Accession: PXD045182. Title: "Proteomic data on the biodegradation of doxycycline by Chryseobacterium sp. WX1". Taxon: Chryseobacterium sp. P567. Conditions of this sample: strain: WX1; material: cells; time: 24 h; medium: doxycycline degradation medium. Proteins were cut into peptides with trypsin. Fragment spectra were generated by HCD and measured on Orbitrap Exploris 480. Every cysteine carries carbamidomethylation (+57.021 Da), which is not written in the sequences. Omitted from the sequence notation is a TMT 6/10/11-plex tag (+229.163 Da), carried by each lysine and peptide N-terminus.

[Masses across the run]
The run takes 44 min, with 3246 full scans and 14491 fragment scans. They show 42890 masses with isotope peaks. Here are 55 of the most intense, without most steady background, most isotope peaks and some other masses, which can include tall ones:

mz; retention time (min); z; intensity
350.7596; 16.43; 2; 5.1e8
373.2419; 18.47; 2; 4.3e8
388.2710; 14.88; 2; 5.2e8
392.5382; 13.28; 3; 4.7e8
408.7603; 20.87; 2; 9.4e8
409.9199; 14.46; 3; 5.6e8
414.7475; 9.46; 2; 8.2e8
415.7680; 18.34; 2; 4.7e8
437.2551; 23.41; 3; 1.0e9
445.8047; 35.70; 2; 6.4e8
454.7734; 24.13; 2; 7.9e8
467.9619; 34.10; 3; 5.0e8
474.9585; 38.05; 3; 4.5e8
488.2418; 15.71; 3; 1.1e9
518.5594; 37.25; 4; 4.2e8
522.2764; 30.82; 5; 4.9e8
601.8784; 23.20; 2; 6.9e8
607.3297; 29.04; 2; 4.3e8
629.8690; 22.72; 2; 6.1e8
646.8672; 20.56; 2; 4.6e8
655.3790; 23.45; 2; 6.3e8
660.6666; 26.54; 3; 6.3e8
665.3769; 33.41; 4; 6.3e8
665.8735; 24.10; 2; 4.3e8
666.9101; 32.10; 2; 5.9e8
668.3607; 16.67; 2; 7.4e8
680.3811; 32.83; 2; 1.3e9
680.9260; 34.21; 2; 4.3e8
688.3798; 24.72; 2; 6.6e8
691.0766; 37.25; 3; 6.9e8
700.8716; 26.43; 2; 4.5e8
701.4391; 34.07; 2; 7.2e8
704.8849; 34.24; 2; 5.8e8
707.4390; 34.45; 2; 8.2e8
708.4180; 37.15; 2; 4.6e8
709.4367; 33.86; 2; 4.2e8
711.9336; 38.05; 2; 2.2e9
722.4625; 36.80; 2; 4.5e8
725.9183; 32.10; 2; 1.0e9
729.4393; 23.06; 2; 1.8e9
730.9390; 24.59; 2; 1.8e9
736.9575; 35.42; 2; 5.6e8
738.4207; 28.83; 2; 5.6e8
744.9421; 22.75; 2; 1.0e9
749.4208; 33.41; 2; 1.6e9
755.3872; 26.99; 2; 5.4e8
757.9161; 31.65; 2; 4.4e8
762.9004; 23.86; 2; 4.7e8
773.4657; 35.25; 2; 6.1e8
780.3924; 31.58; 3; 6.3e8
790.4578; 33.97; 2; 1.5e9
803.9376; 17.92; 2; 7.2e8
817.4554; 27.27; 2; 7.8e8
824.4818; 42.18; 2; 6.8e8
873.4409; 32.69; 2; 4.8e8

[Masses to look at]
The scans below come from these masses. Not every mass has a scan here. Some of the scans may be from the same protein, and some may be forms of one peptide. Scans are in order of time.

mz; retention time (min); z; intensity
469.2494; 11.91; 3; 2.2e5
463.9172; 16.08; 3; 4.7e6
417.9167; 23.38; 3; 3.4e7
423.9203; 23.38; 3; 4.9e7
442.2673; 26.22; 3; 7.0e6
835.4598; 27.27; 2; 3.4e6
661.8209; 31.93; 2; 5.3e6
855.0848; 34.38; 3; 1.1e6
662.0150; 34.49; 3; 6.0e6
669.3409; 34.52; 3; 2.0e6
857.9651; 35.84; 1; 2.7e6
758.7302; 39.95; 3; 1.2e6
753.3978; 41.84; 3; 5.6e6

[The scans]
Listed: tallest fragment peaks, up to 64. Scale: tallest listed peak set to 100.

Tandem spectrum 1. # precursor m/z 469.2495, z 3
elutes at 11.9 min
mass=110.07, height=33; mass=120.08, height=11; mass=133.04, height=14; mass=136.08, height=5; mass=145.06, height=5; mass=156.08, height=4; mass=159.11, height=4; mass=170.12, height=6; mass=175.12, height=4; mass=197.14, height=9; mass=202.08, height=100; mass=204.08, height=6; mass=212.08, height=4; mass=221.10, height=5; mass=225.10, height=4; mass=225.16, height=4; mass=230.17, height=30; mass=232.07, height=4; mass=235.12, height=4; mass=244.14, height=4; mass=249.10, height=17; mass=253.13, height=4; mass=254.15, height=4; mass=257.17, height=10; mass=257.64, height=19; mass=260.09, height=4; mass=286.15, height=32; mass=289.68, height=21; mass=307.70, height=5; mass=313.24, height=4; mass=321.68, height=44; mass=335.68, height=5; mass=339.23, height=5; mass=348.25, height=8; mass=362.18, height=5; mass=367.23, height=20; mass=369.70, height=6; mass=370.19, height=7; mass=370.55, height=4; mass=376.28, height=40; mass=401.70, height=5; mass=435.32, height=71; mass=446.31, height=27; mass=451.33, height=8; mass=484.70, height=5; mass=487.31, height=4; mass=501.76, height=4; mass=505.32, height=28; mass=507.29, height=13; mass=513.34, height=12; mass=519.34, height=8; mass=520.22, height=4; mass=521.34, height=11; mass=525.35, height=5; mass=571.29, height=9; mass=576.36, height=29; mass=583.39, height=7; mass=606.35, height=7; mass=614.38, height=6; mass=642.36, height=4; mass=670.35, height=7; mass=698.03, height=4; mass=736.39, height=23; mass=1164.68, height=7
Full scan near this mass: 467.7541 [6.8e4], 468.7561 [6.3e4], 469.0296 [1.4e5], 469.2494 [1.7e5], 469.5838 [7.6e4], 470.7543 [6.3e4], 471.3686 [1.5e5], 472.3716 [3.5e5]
Top candidate: HM(ox)GVCAEK
Reliability: firm, 99%
Other possibilities: none
What each peak is:
- 376.28: y1 +K
- 505.32: y2 +E
- 576.36: y3 +A
- 736.39: y4 +C
- 367.23: b1 +H
- 257.64: b2++ +M(ox)
- 571.29: b3 +G
- 286.15: b3++
- 670.35: b4 +V
- 335.68: b4++
- 487.31: y2-H2O
- 507.29: b3-CH4SO
- 606.35: b4-CH4SO
- 339.23: a1
- 642.36: a4
- 110.07: imm H
- 133.04: imm C(cam)
- 230.17: cleaved tag

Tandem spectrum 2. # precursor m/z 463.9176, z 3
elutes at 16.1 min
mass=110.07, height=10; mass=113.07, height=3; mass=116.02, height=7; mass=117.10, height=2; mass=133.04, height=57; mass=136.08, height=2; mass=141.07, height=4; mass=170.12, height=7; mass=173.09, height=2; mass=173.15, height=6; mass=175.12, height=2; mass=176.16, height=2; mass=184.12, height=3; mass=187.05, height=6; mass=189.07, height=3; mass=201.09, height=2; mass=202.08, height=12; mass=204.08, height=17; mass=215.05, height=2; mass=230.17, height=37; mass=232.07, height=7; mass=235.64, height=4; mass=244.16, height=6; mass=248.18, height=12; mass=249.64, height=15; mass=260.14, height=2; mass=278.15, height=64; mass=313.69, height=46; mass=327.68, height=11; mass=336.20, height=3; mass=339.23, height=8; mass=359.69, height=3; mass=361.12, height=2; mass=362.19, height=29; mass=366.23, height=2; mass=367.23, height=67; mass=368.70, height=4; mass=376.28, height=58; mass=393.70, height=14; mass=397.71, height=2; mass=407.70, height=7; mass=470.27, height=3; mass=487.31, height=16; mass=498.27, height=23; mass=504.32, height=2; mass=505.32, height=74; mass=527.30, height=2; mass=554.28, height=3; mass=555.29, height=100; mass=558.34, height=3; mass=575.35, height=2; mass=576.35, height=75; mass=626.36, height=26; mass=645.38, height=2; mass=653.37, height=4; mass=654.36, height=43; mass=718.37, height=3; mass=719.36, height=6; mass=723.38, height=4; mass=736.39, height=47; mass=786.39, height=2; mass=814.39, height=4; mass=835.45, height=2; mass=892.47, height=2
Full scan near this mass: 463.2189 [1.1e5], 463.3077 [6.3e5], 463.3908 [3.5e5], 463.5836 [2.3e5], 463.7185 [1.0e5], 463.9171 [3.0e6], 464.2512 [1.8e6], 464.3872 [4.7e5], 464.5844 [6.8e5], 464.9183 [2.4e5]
Relative to scan 1, the neutral mass is about 16.00 Da lighter. The peaks in common include that scan's b1, y1, y2, y3 and y4. Moved by the same mass, divided by the ion's charge: scan 1's b2++ to 249.64, b3 to 555.29, b3++ to 278.15, b4 to 654.36, b4++ to 327.68.
Top candidate: HMGVCAEK
Reliability: firm, 99%
Other possibilities: none
What each peak is:
- 376.28: y1 +K
- 505.32: y2 +E
- 576.35: y3 +A
- 736.39: y4 +C
- 368.70: y4++
- 835.45: y5 +V
- 892.47: y6 +G
- 367.23: b1 +H
- 184.12: b1++
- 498.27: b2 +M
- 249.64: b2++
- 555.29: b3 +G
- 278.15: b3++
- 654.36: b4 +V
- 327.68: b4++
- 814.39: b5 +C
- 407.70: b5++
- 487.31: y2-H2O
- 244.16: y2-H2O++
- 558.34: y3-H2O
- 718.37: y4-H2O
- 719.36: y4-NH3
- 359.69: y4-H2O++
- 339.23: a1
- 470.27: a2
- 527.30: a3
- 626.36: a4
- 786.39: a5
- 173.09: internal-AE-CO
- 189.07: internal-MG
- 201.09: internal-AE
- 204.08: internal-CA-CO
- 232.07: internal-CA
- 361.12: internal-CAE
- 110.07: imm H
- 133.04: imm C(cam)
- 230.17: cleaved tag

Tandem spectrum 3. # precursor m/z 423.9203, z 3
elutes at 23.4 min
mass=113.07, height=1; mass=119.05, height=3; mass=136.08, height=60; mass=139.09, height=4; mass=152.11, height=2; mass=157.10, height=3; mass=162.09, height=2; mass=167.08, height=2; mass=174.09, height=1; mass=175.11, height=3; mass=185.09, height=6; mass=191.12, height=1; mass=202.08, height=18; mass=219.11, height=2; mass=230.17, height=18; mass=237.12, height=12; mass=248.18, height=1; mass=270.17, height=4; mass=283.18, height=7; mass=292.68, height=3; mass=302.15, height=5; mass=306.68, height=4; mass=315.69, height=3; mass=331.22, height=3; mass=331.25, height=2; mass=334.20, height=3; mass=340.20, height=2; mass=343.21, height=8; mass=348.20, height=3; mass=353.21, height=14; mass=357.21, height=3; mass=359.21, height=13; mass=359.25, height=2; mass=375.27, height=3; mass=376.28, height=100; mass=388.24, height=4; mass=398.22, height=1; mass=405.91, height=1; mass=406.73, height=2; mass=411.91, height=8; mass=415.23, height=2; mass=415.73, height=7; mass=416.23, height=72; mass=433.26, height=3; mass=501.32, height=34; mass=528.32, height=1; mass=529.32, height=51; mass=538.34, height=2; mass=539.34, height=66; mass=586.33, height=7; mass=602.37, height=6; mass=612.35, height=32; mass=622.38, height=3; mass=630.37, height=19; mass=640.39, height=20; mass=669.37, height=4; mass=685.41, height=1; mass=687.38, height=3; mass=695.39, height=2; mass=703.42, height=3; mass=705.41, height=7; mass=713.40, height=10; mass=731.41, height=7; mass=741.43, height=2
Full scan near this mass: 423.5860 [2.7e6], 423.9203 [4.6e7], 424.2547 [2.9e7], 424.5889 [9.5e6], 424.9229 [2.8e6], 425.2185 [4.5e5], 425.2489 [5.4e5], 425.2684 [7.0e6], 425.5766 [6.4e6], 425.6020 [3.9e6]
Top candidate: EGLTTYK
Reliability: firm, 99%
Other possibilities: none
What each peak is:
- 376.28: y1 +K
- 539.34: y2 +Y
- 270.17: y2++
- 640.39: y3 +T
- 741.43: y4 +T
- 359.21: b1 +E
- 416.23: b2 +G
- 529.32: b3 +L
- 630.37: b4 +T
- 731.41: b5 +T
- 359.25: y1-NH3
- 622.38: y3-H2O
- 398.22: b2-H2O
- 612.35: b4-H2O
- 713.40: b5-H2O
- 331.22: a1
- 388.24: a2
- 501.32: a3
- 602.37: a4
- 703.42: a5
- 136.08: imm Y
- 230.17: cleaved tag

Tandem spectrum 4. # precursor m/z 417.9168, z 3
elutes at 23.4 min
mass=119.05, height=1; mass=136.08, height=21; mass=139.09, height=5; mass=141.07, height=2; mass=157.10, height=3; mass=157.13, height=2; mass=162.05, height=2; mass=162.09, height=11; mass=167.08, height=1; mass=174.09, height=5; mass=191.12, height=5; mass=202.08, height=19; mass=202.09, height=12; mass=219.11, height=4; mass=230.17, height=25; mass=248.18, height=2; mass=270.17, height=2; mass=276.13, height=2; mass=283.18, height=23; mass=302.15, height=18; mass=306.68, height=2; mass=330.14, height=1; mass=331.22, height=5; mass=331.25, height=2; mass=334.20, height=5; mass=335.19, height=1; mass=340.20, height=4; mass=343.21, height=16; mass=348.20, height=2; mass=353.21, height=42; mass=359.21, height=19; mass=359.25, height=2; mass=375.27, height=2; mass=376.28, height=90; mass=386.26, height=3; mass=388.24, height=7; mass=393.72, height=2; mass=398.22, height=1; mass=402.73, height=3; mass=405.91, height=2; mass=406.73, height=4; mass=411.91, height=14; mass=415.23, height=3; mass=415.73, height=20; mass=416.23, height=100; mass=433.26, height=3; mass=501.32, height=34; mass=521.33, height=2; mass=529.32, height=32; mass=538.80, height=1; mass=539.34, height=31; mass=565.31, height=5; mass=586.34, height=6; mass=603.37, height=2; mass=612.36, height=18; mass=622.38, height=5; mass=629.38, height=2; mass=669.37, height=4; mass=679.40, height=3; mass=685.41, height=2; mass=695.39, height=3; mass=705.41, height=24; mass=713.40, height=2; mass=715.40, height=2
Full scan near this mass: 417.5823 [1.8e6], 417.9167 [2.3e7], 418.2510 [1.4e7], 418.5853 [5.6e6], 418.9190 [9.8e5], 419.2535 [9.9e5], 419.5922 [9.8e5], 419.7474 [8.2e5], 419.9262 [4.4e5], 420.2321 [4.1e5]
Against scan 3, the neutral mass is about 18.01 Da lighter. Shared peaks include scan 3's b1, b2, b3, y1, y2 and y2++. Moved by the same mass: that scan's b5 to 713.40, y3 to 622.38.
Top candidate: EGLTT(-h2o)YK
Reliability: tentative, 55%
Other possibilities: EGLT(-h2o)TYK, speculative, 35%
Positional isomers that this scan does not fully resolve.
What each peak is, assuming the first:
- 376.28: y1 +K
- 539.34: y2 +Y
- 270.17: y2++
- 622.38: y3 +T(-h2o)
- 359.21: b1 +E
- 416.23: b2 +G
- 529.32: b3 +L
- 713.40: b5 +TT(-h2o)
- 359.25: y1-NH3
- 521.33: y2-H2O
- 705.41: y4-H2O
- 353.21: y4-H2O++
- 398.22: b2-H2O
- 612.36: b4-H2O
- 695.39: b5-H2O
- 331.22: a1
- 388.24: a2
- 501.32: a3
- 685.41: a5
- 411.91: parent-H2O+++
- 136.08: imm Y
- 230.17: cleaved tag

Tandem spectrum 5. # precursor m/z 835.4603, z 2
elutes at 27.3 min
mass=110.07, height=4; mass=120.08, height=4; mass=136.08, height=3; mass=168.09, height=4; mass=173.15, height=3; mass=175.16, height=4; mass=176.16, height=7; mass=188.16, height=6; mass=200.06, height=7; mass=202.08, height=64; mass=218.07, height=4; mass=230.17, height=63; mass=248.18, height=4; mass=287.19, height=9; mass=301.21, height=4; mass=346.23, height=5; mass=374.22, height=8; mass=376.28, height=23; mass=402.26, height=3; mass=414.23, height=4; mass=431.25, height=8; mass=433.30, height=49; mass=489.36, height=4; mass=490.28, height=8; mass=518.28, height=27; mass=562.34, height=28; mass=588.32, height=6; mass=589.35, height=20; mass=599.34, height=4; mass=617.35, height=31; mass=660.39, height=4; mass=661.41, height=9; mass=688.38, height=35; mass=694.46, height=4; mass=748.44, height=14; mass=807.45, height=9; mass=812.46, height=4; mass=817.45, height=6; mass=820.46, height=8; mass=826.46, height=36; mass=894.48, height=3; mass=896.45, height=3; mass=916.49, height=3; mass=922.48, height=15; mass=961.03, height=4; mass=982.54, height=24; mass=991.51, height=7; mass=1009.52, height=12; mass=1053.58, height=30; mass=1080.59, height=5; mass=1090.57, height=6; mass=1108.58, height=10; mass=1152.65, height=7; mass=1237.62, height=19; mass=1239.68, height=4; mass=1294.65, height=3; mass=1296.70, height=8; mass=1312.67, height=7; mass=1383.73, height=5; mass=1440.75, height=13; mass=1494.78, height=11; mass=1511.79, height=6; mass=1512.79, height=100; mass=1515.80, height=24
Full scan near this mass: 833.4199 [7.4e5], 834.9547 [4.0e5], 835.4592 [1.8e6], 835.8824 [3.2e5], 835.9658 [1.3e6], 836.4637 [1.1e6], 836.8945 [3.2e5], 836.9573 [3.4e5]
Top candidate: GSGSVAFSSVEGK
Reliability: firm, 99%
Other possibilities: none
What each peak is:
- 376.28: y1 +K
- 433.30: y2 +G
- 562.34: y3 +E
- 661.41: y4 +V
- 748.44: y5 +S
- 982.54: y7 +FS
- 1053.58: y8 +A
- 1152.65: y9 +V
- 1239.68: y10 +S
- 1296.70: y11 +G
- 1383.73: y12 +S
- 287.19: b1 +G
- 374.22: b2 +S
- 431.25: b3 +G
- 518.28: b4 +S
- 617.35: b5 +V
- 688.38: b6 +A
- 922.48: b8 +FS
- 1009.52: b9 +S
- 1108.58: b10 +V
- 1237.62: b11 +E
- 1294.65: b12 +G
- 599.34: b5-H2O
- 991.51: b9-H2O
- 1090.57: b10-H2O
- 346.23: a2
- 490.28: a4
- 589.35: a5
- 660.39: a6
- 1080.59: a10
- 826.46: parent-H2O++
- 120.08: imm F
- 230.17: cleaved tag

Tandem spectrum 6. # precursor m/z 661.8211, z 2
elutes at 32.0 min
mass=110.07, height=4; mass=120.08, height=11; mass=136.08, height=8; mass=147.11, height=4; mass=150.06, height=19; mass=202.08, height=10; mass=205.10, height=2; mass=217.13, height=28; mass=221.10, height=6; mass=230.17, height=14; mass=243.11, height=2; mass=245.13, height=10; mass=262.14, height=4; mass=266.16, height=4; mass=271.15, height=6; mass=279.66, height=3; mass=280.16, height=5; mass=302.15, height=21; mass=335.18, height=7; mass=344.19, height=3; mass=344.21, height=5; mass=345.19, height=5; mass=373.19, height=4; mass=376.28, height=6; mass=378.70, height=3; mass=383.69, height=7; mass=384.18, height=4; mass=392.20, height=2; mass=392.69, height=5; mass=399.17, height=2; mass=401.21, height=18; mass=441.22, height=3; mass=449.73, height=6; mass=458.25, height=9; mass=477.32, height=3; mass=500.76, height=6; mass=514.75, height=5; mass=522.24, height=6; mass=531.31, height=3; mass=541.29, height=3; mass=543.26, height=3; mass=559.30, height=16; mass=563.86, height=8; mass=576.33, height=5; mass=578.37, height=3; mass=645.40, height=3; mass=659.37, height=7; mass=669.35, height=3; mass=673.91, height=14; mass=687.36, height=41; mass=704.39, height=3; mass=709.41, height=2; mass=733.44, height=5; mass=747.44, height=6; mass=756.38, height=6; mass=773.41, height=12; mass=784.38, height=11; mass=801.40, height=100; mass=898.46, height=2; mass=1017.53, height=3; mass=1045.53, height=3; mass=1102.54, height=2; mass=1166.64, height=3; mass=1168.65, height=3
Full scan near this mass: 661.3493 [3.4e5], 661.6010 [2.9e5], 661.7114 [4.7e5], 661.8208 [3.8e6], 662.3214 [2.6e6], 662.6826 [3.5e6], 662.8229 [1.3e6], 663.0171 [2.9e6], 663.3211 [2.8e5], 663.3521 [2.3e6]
Top candidate: NNTQNPFGAM
Reliability: firm, 99%
Other possibilities: none
What each peak is:
- 150.06: y1 +M
- 221.10: y2 +A
- 522.24: y5 +PFG
- 344.21: b1 +N
- 458.25: b2 +N
- 559.30: b3 +T
- 687.36: b4 +Q
- 801.40: b5 +N
- 898.46: b6 +P
- 1045.53: b7 +F
- 1102.54: b8 +G
- 541.29: b3-H2O
- 669.35: b4-H2O
- 784.38: b5-NH3
- 531.31: a3
- 659.37: a4
- 773.41: a5
- 1017.53: a7
- 205.10: internal-FG
- 217.13: internal-PF-CO
- 243.11: internal-QN
- 245.13: internal-PF
- 302.15: internal-PFG
- 120.08: imm F
- 230.17: cleaved tag

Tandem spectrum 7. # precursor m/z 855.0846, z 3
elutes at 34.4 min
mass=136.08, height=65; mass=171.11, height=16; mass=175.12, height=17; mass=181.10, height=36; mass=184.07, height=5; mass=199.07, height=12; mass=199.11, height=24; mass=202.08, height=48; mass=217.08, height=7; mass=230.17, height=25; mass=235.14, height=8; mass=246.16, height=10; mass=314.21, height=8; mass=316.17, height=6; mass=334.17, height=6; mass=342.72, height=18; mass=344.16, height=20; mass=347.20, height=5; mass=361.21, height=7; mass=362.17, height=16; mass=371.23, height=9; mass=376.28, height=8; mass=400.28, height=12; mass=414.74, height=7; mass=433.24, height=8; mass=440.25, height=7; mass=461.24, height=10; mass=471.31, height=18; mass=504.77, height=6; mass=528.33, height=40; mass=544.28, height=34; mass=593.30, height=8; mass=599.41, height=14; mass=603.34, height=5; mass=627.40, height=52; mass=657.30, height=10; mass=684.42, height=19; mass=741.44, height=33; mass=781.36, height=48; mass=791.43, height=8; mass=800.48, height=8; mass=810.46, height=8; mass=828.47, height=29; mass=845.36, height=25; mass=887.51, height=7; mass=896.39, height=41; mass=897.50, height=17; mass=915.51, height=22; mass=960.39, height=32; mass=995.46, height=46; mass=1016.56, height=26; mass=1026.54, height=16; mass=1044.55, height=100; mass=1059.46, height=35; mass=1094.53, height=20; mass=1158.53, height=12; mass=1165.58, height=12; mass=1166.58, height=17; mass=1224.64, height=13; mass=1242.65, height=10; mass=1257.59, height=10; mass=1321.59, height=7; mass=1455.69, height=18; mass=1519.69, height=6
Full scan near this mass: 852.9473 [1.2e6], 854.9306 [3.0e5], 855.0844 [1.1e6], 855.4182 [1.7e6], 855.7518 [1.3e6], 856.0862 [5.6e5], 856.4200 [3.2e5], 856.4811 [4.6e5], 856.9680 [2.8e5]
Top candidate: GIAGVGGSSEPTYVVN(deam)GMYM(ox)TAR
Reliability: good, 90%
Other possibilities: GIAGVGGSSEPTYVVN(deam)GM(ox)YMTAR, speculative, 5%
Positional isomers that this scan does not fully resolve.
What each peak is, assuming the first:
- 175.12: y1 +R
- 246.16: y2 +A
- 347.20: y3 +T
- 657.30: y5 +YM(ox)
- 845.36: y7 +GM
- 960.39: y8 +N(deam)
- 1059.46: y9 +V
- 1158.53: y10 +V
- 1321.59: y11 +Y
- 1519.69: y13 +PT
- 400.28: b2 +GI
- 471.31: b3 +A
- 528.33: b4 +G
- 627.40: b5 +V
- 684.42: b6 +G
- 741.44: b7 +G
- 828.47: b8 +S
- 915.51: b9 +S
- 1044.55: b10 +E
- 1242.65: b12 +PT
- 593.30: y5-CH4SO
- 781.36: y7-CH4SO
- 896.39: y8-CH4SO
- 995.46: y9-CH4SO
- 1094.53: y10-CH4SO
- 1257.59: y11-CH4SO
- 1455.69: y13-CH4SO
- 810.46: b8-H2O
- 897.50: b9-H2O
- 1026.54: b10-H2O
- 1224.64: b12-H2O
- 599.41: a5
- 800.48: a8
- 887.51: a9
- 1016.56: a10
- 171.11: internal-PT-CO
- 181.10: internal-PT-H2O
- 199.07: internal-SE-H2O
- 199.11: internal-PT
- 217.08: internal-SE
- 344.16: internal-PTY-H2O
- 362.17: internal-PTY
- 461.24: internal-PTYV
- 136.08: imm Y
- 230.17: cleaved tag

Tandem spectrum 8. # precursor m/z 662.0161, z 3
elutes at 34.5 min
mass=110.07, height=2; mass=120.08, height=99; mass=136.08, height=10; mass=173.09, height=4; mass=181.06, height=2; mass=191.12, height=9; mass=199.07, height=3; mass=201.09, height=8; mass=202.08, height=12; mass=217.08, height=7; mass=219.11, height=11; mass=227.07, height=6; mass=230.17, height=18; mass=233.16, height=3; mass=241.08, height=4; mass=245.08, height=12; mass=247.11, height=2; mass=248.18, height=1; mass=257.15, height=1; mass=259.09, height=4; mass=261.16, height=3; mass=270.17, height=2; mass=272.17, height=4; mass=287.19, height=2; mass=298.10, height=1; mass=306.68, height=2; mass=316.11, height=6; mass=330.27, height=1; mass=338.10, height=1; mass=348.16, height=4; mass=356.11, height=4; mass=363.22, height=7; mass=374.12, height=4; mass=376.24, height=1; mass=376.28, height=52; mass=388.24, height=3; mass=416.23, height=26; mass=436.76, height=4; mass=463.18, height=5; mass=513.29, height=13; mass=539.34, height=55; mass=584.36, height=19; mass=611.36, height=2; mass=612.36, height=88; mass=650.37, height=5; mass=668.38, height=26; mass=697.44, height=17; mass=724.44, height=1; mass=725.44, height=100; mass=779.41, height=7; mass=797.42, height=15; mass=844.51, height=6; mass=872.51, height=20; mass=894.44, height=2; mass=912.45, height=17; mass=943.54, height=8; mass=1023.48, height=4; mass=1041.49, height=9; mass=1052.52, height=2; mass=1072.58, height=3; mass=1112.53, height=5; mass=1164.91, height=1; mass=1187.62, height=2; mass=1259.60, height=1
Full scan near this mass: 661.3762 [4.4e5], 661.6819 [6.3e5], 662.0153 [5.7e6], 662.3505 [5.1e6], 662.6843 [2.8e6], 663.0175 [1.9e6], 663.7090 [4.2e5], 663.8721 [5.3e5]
Top candidate: GEPVIFAEDEEYK
Reliability: firm, 99%
Other possibilities: none
What each peak is:
- 376.28: y1 +K
- 539.34: y2 +Y
- 270.17: y2++
- 668.38: y3 +E
- 797.42: y4 +E
- 912.45: y5 +D
- 1041.49: y6 +E
- 1112.53: y7 +A
- 1259.60: y8 +F
- 287.19: b1 +G
- 416.23: b2 +E
- 513.29: b3 +P
- 612.36: b4 +V
- 725.44: b5 +I
- 872.51: b6 +F
- 943.54: b7 +A
- 1072.58: b8 +E
- 1187.62: b9 +D
- 650.37: y3-H2O
- 779.41: y4-H2O
- 894.44: y5-H2O
- 1023.48: y6-H2O
- 388.24: a2
- 584.36: a4
- 697.44: a5
- 844.51: a6
- 173.09: internal-AE-CO
- 191.12: internal-FA-CO
- 201.09: internal-AE
- 217.08: internal-ED-CO
- 219.11: internal-FA
- 227.07: internal-ED-H2O
- 233.16: internal-IF-CO
- 241.08: internal-EE-H2O
- 245.08: internal-ED
- 259.09: internal-EE
- 261.16: internal-IF
- 298.10: internal-AED-H2O
- 316.11: internal-AED
- 348.16: internal-FAE
- 356.11: internal-EDE-H2O
- 374.12: internal-EDE
- 463.18: internal-FAED
- 120.08: imm F
- 136.08: imm Y
- 230.17: cleaved tag

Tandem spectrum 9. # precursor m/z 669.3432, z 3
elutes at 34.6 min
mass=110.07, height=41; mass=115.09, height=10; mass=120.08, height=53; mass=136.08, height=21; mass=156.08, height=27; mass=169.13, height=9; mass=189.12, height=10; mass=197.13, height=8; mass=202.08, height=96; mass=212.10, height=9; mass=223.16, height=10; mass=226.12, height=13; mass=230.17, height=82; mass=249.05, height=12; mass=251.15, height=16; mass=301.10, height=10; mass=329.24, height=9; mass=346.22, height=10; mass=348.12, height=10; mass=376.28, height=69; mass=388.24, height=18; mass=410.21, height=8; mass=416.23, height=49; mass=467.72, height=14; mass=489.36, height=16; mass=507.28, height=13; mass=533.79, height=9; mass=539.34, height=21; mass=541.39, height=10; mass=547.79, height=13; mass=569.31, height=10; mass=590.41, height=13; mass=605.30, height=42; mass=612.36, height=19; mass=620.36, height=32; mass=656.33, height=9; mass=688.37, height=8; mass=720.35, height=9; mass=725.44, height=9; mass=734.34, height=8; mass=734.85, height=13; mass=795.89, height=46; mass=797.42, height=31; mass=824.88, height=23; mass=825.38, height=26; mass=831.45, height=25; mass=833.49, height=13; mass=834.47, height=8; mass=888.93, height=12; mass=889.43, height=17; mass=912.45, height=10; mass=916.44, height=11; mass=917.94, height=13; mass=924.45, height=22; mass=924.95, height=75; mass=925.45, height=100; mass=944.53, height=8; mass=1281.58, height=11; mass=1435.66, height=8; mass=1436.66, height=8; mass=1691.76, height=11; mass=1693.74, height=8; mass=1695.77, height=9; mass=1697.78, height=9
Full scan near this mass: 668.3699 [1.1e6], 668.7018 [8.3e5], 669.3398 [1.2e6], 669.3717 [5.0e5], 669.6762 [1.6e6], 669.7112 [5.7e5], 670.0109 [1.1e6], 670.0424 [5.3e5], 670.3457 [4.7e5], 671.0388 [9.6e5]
Against scan 8, the neutral mass is about 21.98 Da heavier. Shared peaks include that scan's b2, b4, b5, y1, y2, y4 and y5. Shifted by that mass: scan 8's y8 to 1281.58.
Top candidate: GEPVIFAEDEEYK, carrying a sodium ion in place of a proton (+21.982 Da) at an undetermined site
Reliability: good, 90%
Other possibilities: none
What each peak is:
- 376.28: y1 +K
- 539.34: y2 +Y
- 797.42: y4 +EE
- 912.45: y5 +D
- 1281.58: y8 +FAE(na)
- 795.89: y11++ +PVI
- 416.23: b2 +GE
- 612.36: b4 +PV
- 725.44: b5 +I
- 388.24: a2
- 120.08: imm F
- 136.08: imm Y
- 230.17: cleaved tag

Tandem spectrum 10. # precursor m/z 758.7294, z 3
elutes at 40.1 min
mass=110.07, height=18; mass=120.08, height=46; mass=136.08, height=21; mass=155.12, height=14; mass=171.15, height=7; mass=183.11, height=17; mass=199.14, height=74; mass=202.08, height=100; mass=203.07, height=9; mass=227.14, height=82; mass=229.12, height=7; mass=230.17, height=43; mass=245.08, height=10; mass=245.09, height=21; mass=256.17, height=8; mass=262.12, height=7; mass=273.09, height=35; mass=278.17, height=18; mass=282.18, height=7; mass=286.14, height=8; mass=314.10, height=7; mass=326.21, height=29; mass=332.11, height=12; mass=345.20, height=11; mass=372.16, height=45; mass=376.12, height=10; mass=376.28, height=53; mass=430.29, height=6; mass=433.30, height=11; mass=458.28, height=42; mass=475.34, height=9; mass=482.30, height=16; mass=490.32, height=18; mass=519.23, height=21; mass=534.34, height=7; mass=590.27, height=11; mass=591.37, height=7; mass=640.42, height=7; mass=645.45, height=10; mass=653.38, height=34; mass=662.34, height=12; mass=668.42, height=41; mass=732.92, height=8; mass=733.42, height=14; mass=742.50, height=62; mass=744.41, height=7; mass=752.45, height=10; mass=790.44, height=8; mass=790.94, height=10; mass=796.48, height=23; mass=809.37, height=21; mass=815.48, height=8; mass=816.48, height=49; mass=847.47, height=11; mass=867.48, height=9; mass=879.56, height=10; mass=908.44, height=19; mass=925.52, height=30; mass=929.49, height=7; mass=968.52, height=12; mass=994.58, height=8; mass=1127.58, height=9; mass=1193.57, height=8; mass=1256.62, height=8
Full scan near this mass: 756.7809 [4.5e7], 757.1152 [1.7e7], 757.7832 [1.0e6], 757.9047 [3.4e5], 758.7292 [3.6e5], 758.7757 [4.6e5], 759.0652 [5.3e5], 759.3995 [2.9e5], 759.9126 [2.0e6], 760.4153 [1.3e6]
Top candidate: M(ox)LDGM(ox)VLDGLTDVYNK
Reliability: firm, 99%
Other possibilities: none
What each peak is:
- 376.28: y1 +K
- 490.32: y2 +N
- 653.38: y3 +Y
- 752.45: y4 +V
- 867.48: y5 +D
- 968.52: y6 +T
- 662.34: b4
- 809.37: b5 +M(ox)
- 908.44: b6 +V
- 1193.57: b9 +LDG
- 136.08: imm Y
- 230.17: cleaved tag

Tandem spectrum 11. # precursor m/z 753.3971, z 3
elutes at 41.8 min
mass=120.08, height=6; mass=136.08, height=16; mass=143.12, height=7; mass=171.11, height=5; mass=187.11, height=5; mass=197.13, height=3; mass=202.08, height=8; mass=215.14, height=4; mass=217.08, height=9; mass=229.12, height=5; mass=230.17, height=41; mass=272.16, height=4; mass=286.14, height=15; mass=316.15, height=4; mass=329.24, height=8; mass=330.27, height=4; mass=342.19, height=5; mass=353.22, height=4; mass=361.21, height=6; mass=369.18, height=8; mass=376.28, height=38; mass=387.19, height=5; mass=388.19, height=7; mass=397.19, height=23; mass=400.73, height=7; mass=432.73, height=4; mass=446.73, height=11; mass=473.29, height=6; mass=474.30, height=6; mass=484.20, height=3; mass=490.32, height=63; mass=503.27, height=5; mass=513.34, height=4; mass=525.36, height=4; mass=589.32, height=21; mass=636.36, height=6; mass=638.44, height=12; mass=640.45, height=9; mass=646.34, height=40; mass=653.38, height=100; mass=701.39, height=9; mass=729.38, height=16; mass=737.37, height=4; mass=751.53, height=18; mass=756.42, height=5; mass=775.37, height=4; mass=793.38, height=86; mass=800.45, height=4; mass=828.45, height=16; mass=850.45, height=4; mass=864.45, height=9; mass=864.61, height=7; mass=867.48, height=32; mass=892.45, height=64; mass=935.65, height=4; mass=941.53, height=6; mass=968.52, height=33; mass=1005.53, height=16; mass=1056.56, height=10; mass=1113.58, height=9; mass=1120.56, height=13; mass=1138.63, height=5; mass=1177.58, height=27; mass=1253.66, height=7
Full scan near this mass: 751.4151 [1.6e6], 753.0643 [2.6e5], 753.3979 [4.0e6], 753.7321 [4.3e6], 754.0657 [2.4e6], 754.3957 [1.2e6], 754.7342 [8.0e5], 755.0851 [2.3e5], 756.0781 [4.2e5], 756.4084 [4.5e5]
Compared with scan 10, this peptide measures about 16.00 Da lighter. Recurring here: that scan's y1, y2, y3, y5 and y6. Shifted by that mass: scan 10's b4 to 646.34, b5 to 793.38, b6 to 892.45, b9 to 1177.58.
Top candidate: MLDGM(ox)VLDGLTDVYNK
Reliability: firm, 99%
Other possibilities: none
What each peak is:
- 376.28: y1 +K
- 490.32: y2 +N
- 653.38: y3 +Y
- 867.48: y5 +DV
- 968.52: y6 +T
- 1138.63: y8 +GL
- 1253.66: y9 +D
- 361.21: b1 +M
- 474.30: b2 +L
- 589.32: b3 +D
- 646.34: b4 +G
- 793.38: b5 +M(ox)
- 892.45: b6 +V
- 1005.53: b7 +L
- 1120.56: b8 +D
- 1177.58: b9 +G
- 473.29: y2-NH3
- 636.36: y3-NH3
- 850.45: y5-NH3
- 729.38: b5-CH4SO
- 775.37: b5-H2O
- 828.45: b6-CH4SO
- 941.53: b7-CH4SO
- 1056.56: b8-CH4SO
- 1113.58: b9-CH4SO
- 864.45: a6
- 143.12: internal-GL-CO
- 171.11: internal-GL
- 197.13: internal-LT-H2O
- 215.14: internal-LT
- 217.08: internal-TD
- 229.12: internal-LD
- 272.16: internal-GLT
- 286.14: internal-LDG
- 316.15: internal-TDV
- 387.19: internal-DGLT
- 136.08: imm Y
- 230.17: cleaved tag

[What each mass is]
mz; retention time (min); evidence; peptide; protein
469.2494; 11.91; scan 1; HM(ox)GVCAEK; acetyl-CoA C-acetyltransferase (A0A411DIA1)
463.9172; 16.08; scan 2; HMGVCAEK; acetyl-CoA C-acetyltransferase (A0A411DIA1)
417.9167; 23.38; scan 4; EGLTT(-h2o)YK (site uncertain); MotA/TolQ/ExbB proton channel family protein (A0A411DHX4)
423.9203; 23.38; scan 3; EGLTTYK; MotA/TolQ/ExbB proton channel family protein (A0A411DHX4)
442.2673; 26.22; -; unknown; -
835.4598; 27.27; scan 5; GSGSVAFSSVEGK; MotA/TolQ/ExbB proton channel family protein (A0A411DHX4)
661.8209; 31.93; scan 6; NNTQNPFGAM; a variant or close relative of SusC/RagA family TonB-linked outer membrane protein (A0A411DJ50)
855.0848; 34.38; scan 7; GIAGVGGSSEPTYVVN(deam)GMYM(ox)TAR (site uncertain); SusC/RagA family TonB-linked outer membrane protein (A0A411DJ50)
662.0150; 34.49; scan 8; GEPVIFAEDEEYK; acetyl-CoA C-acetyltransferase (A0A411DIA1)
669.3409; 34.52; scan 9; GEPVIFAEDEEYK with a sodium ion in place of a proton (+21.982 Da) (unlocalised); acetyl-CoA C-acetyltransferase (A0A411DIA1)
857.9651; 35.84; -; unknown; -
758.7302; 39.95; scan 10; M(ox)LDGM(ox)VLDGLTDVYNK; acetyl-CoA C-acetyltransferase (A0A411DIA1)
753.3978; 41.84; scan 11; MLDGM(ox)VLDGLTDVYNK; acetyl-CoA C-acetyltransferase (A0A411DIA1)

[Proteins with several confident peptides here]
- Scans 1, 2, 8, 9, 10 and 11: 3 peptides of acetyl-CoA C-acetyltransferase (EU348_02640, A0A411DIA1, Chryseobacterium indologenes). These scans cover residues 138-153, 155-162 and 208-220 of its 392 residues.
- Scans 3, 4 and 5: 2 peptides of MotA/TolQ/ExbB proton channel family protein (EU348_01915, A0A411DHX4, Chryseobacterium indologenes). These scans cover residues 54-66 and 150-156 of its 287 residues.
- Scans 6 and 7: 2 peptides of SusC/RagA family TonB-linked outer membrane protein (EU348_04210, A0A411DJ50, Chryseobacterium indologenes) or of its close relatives.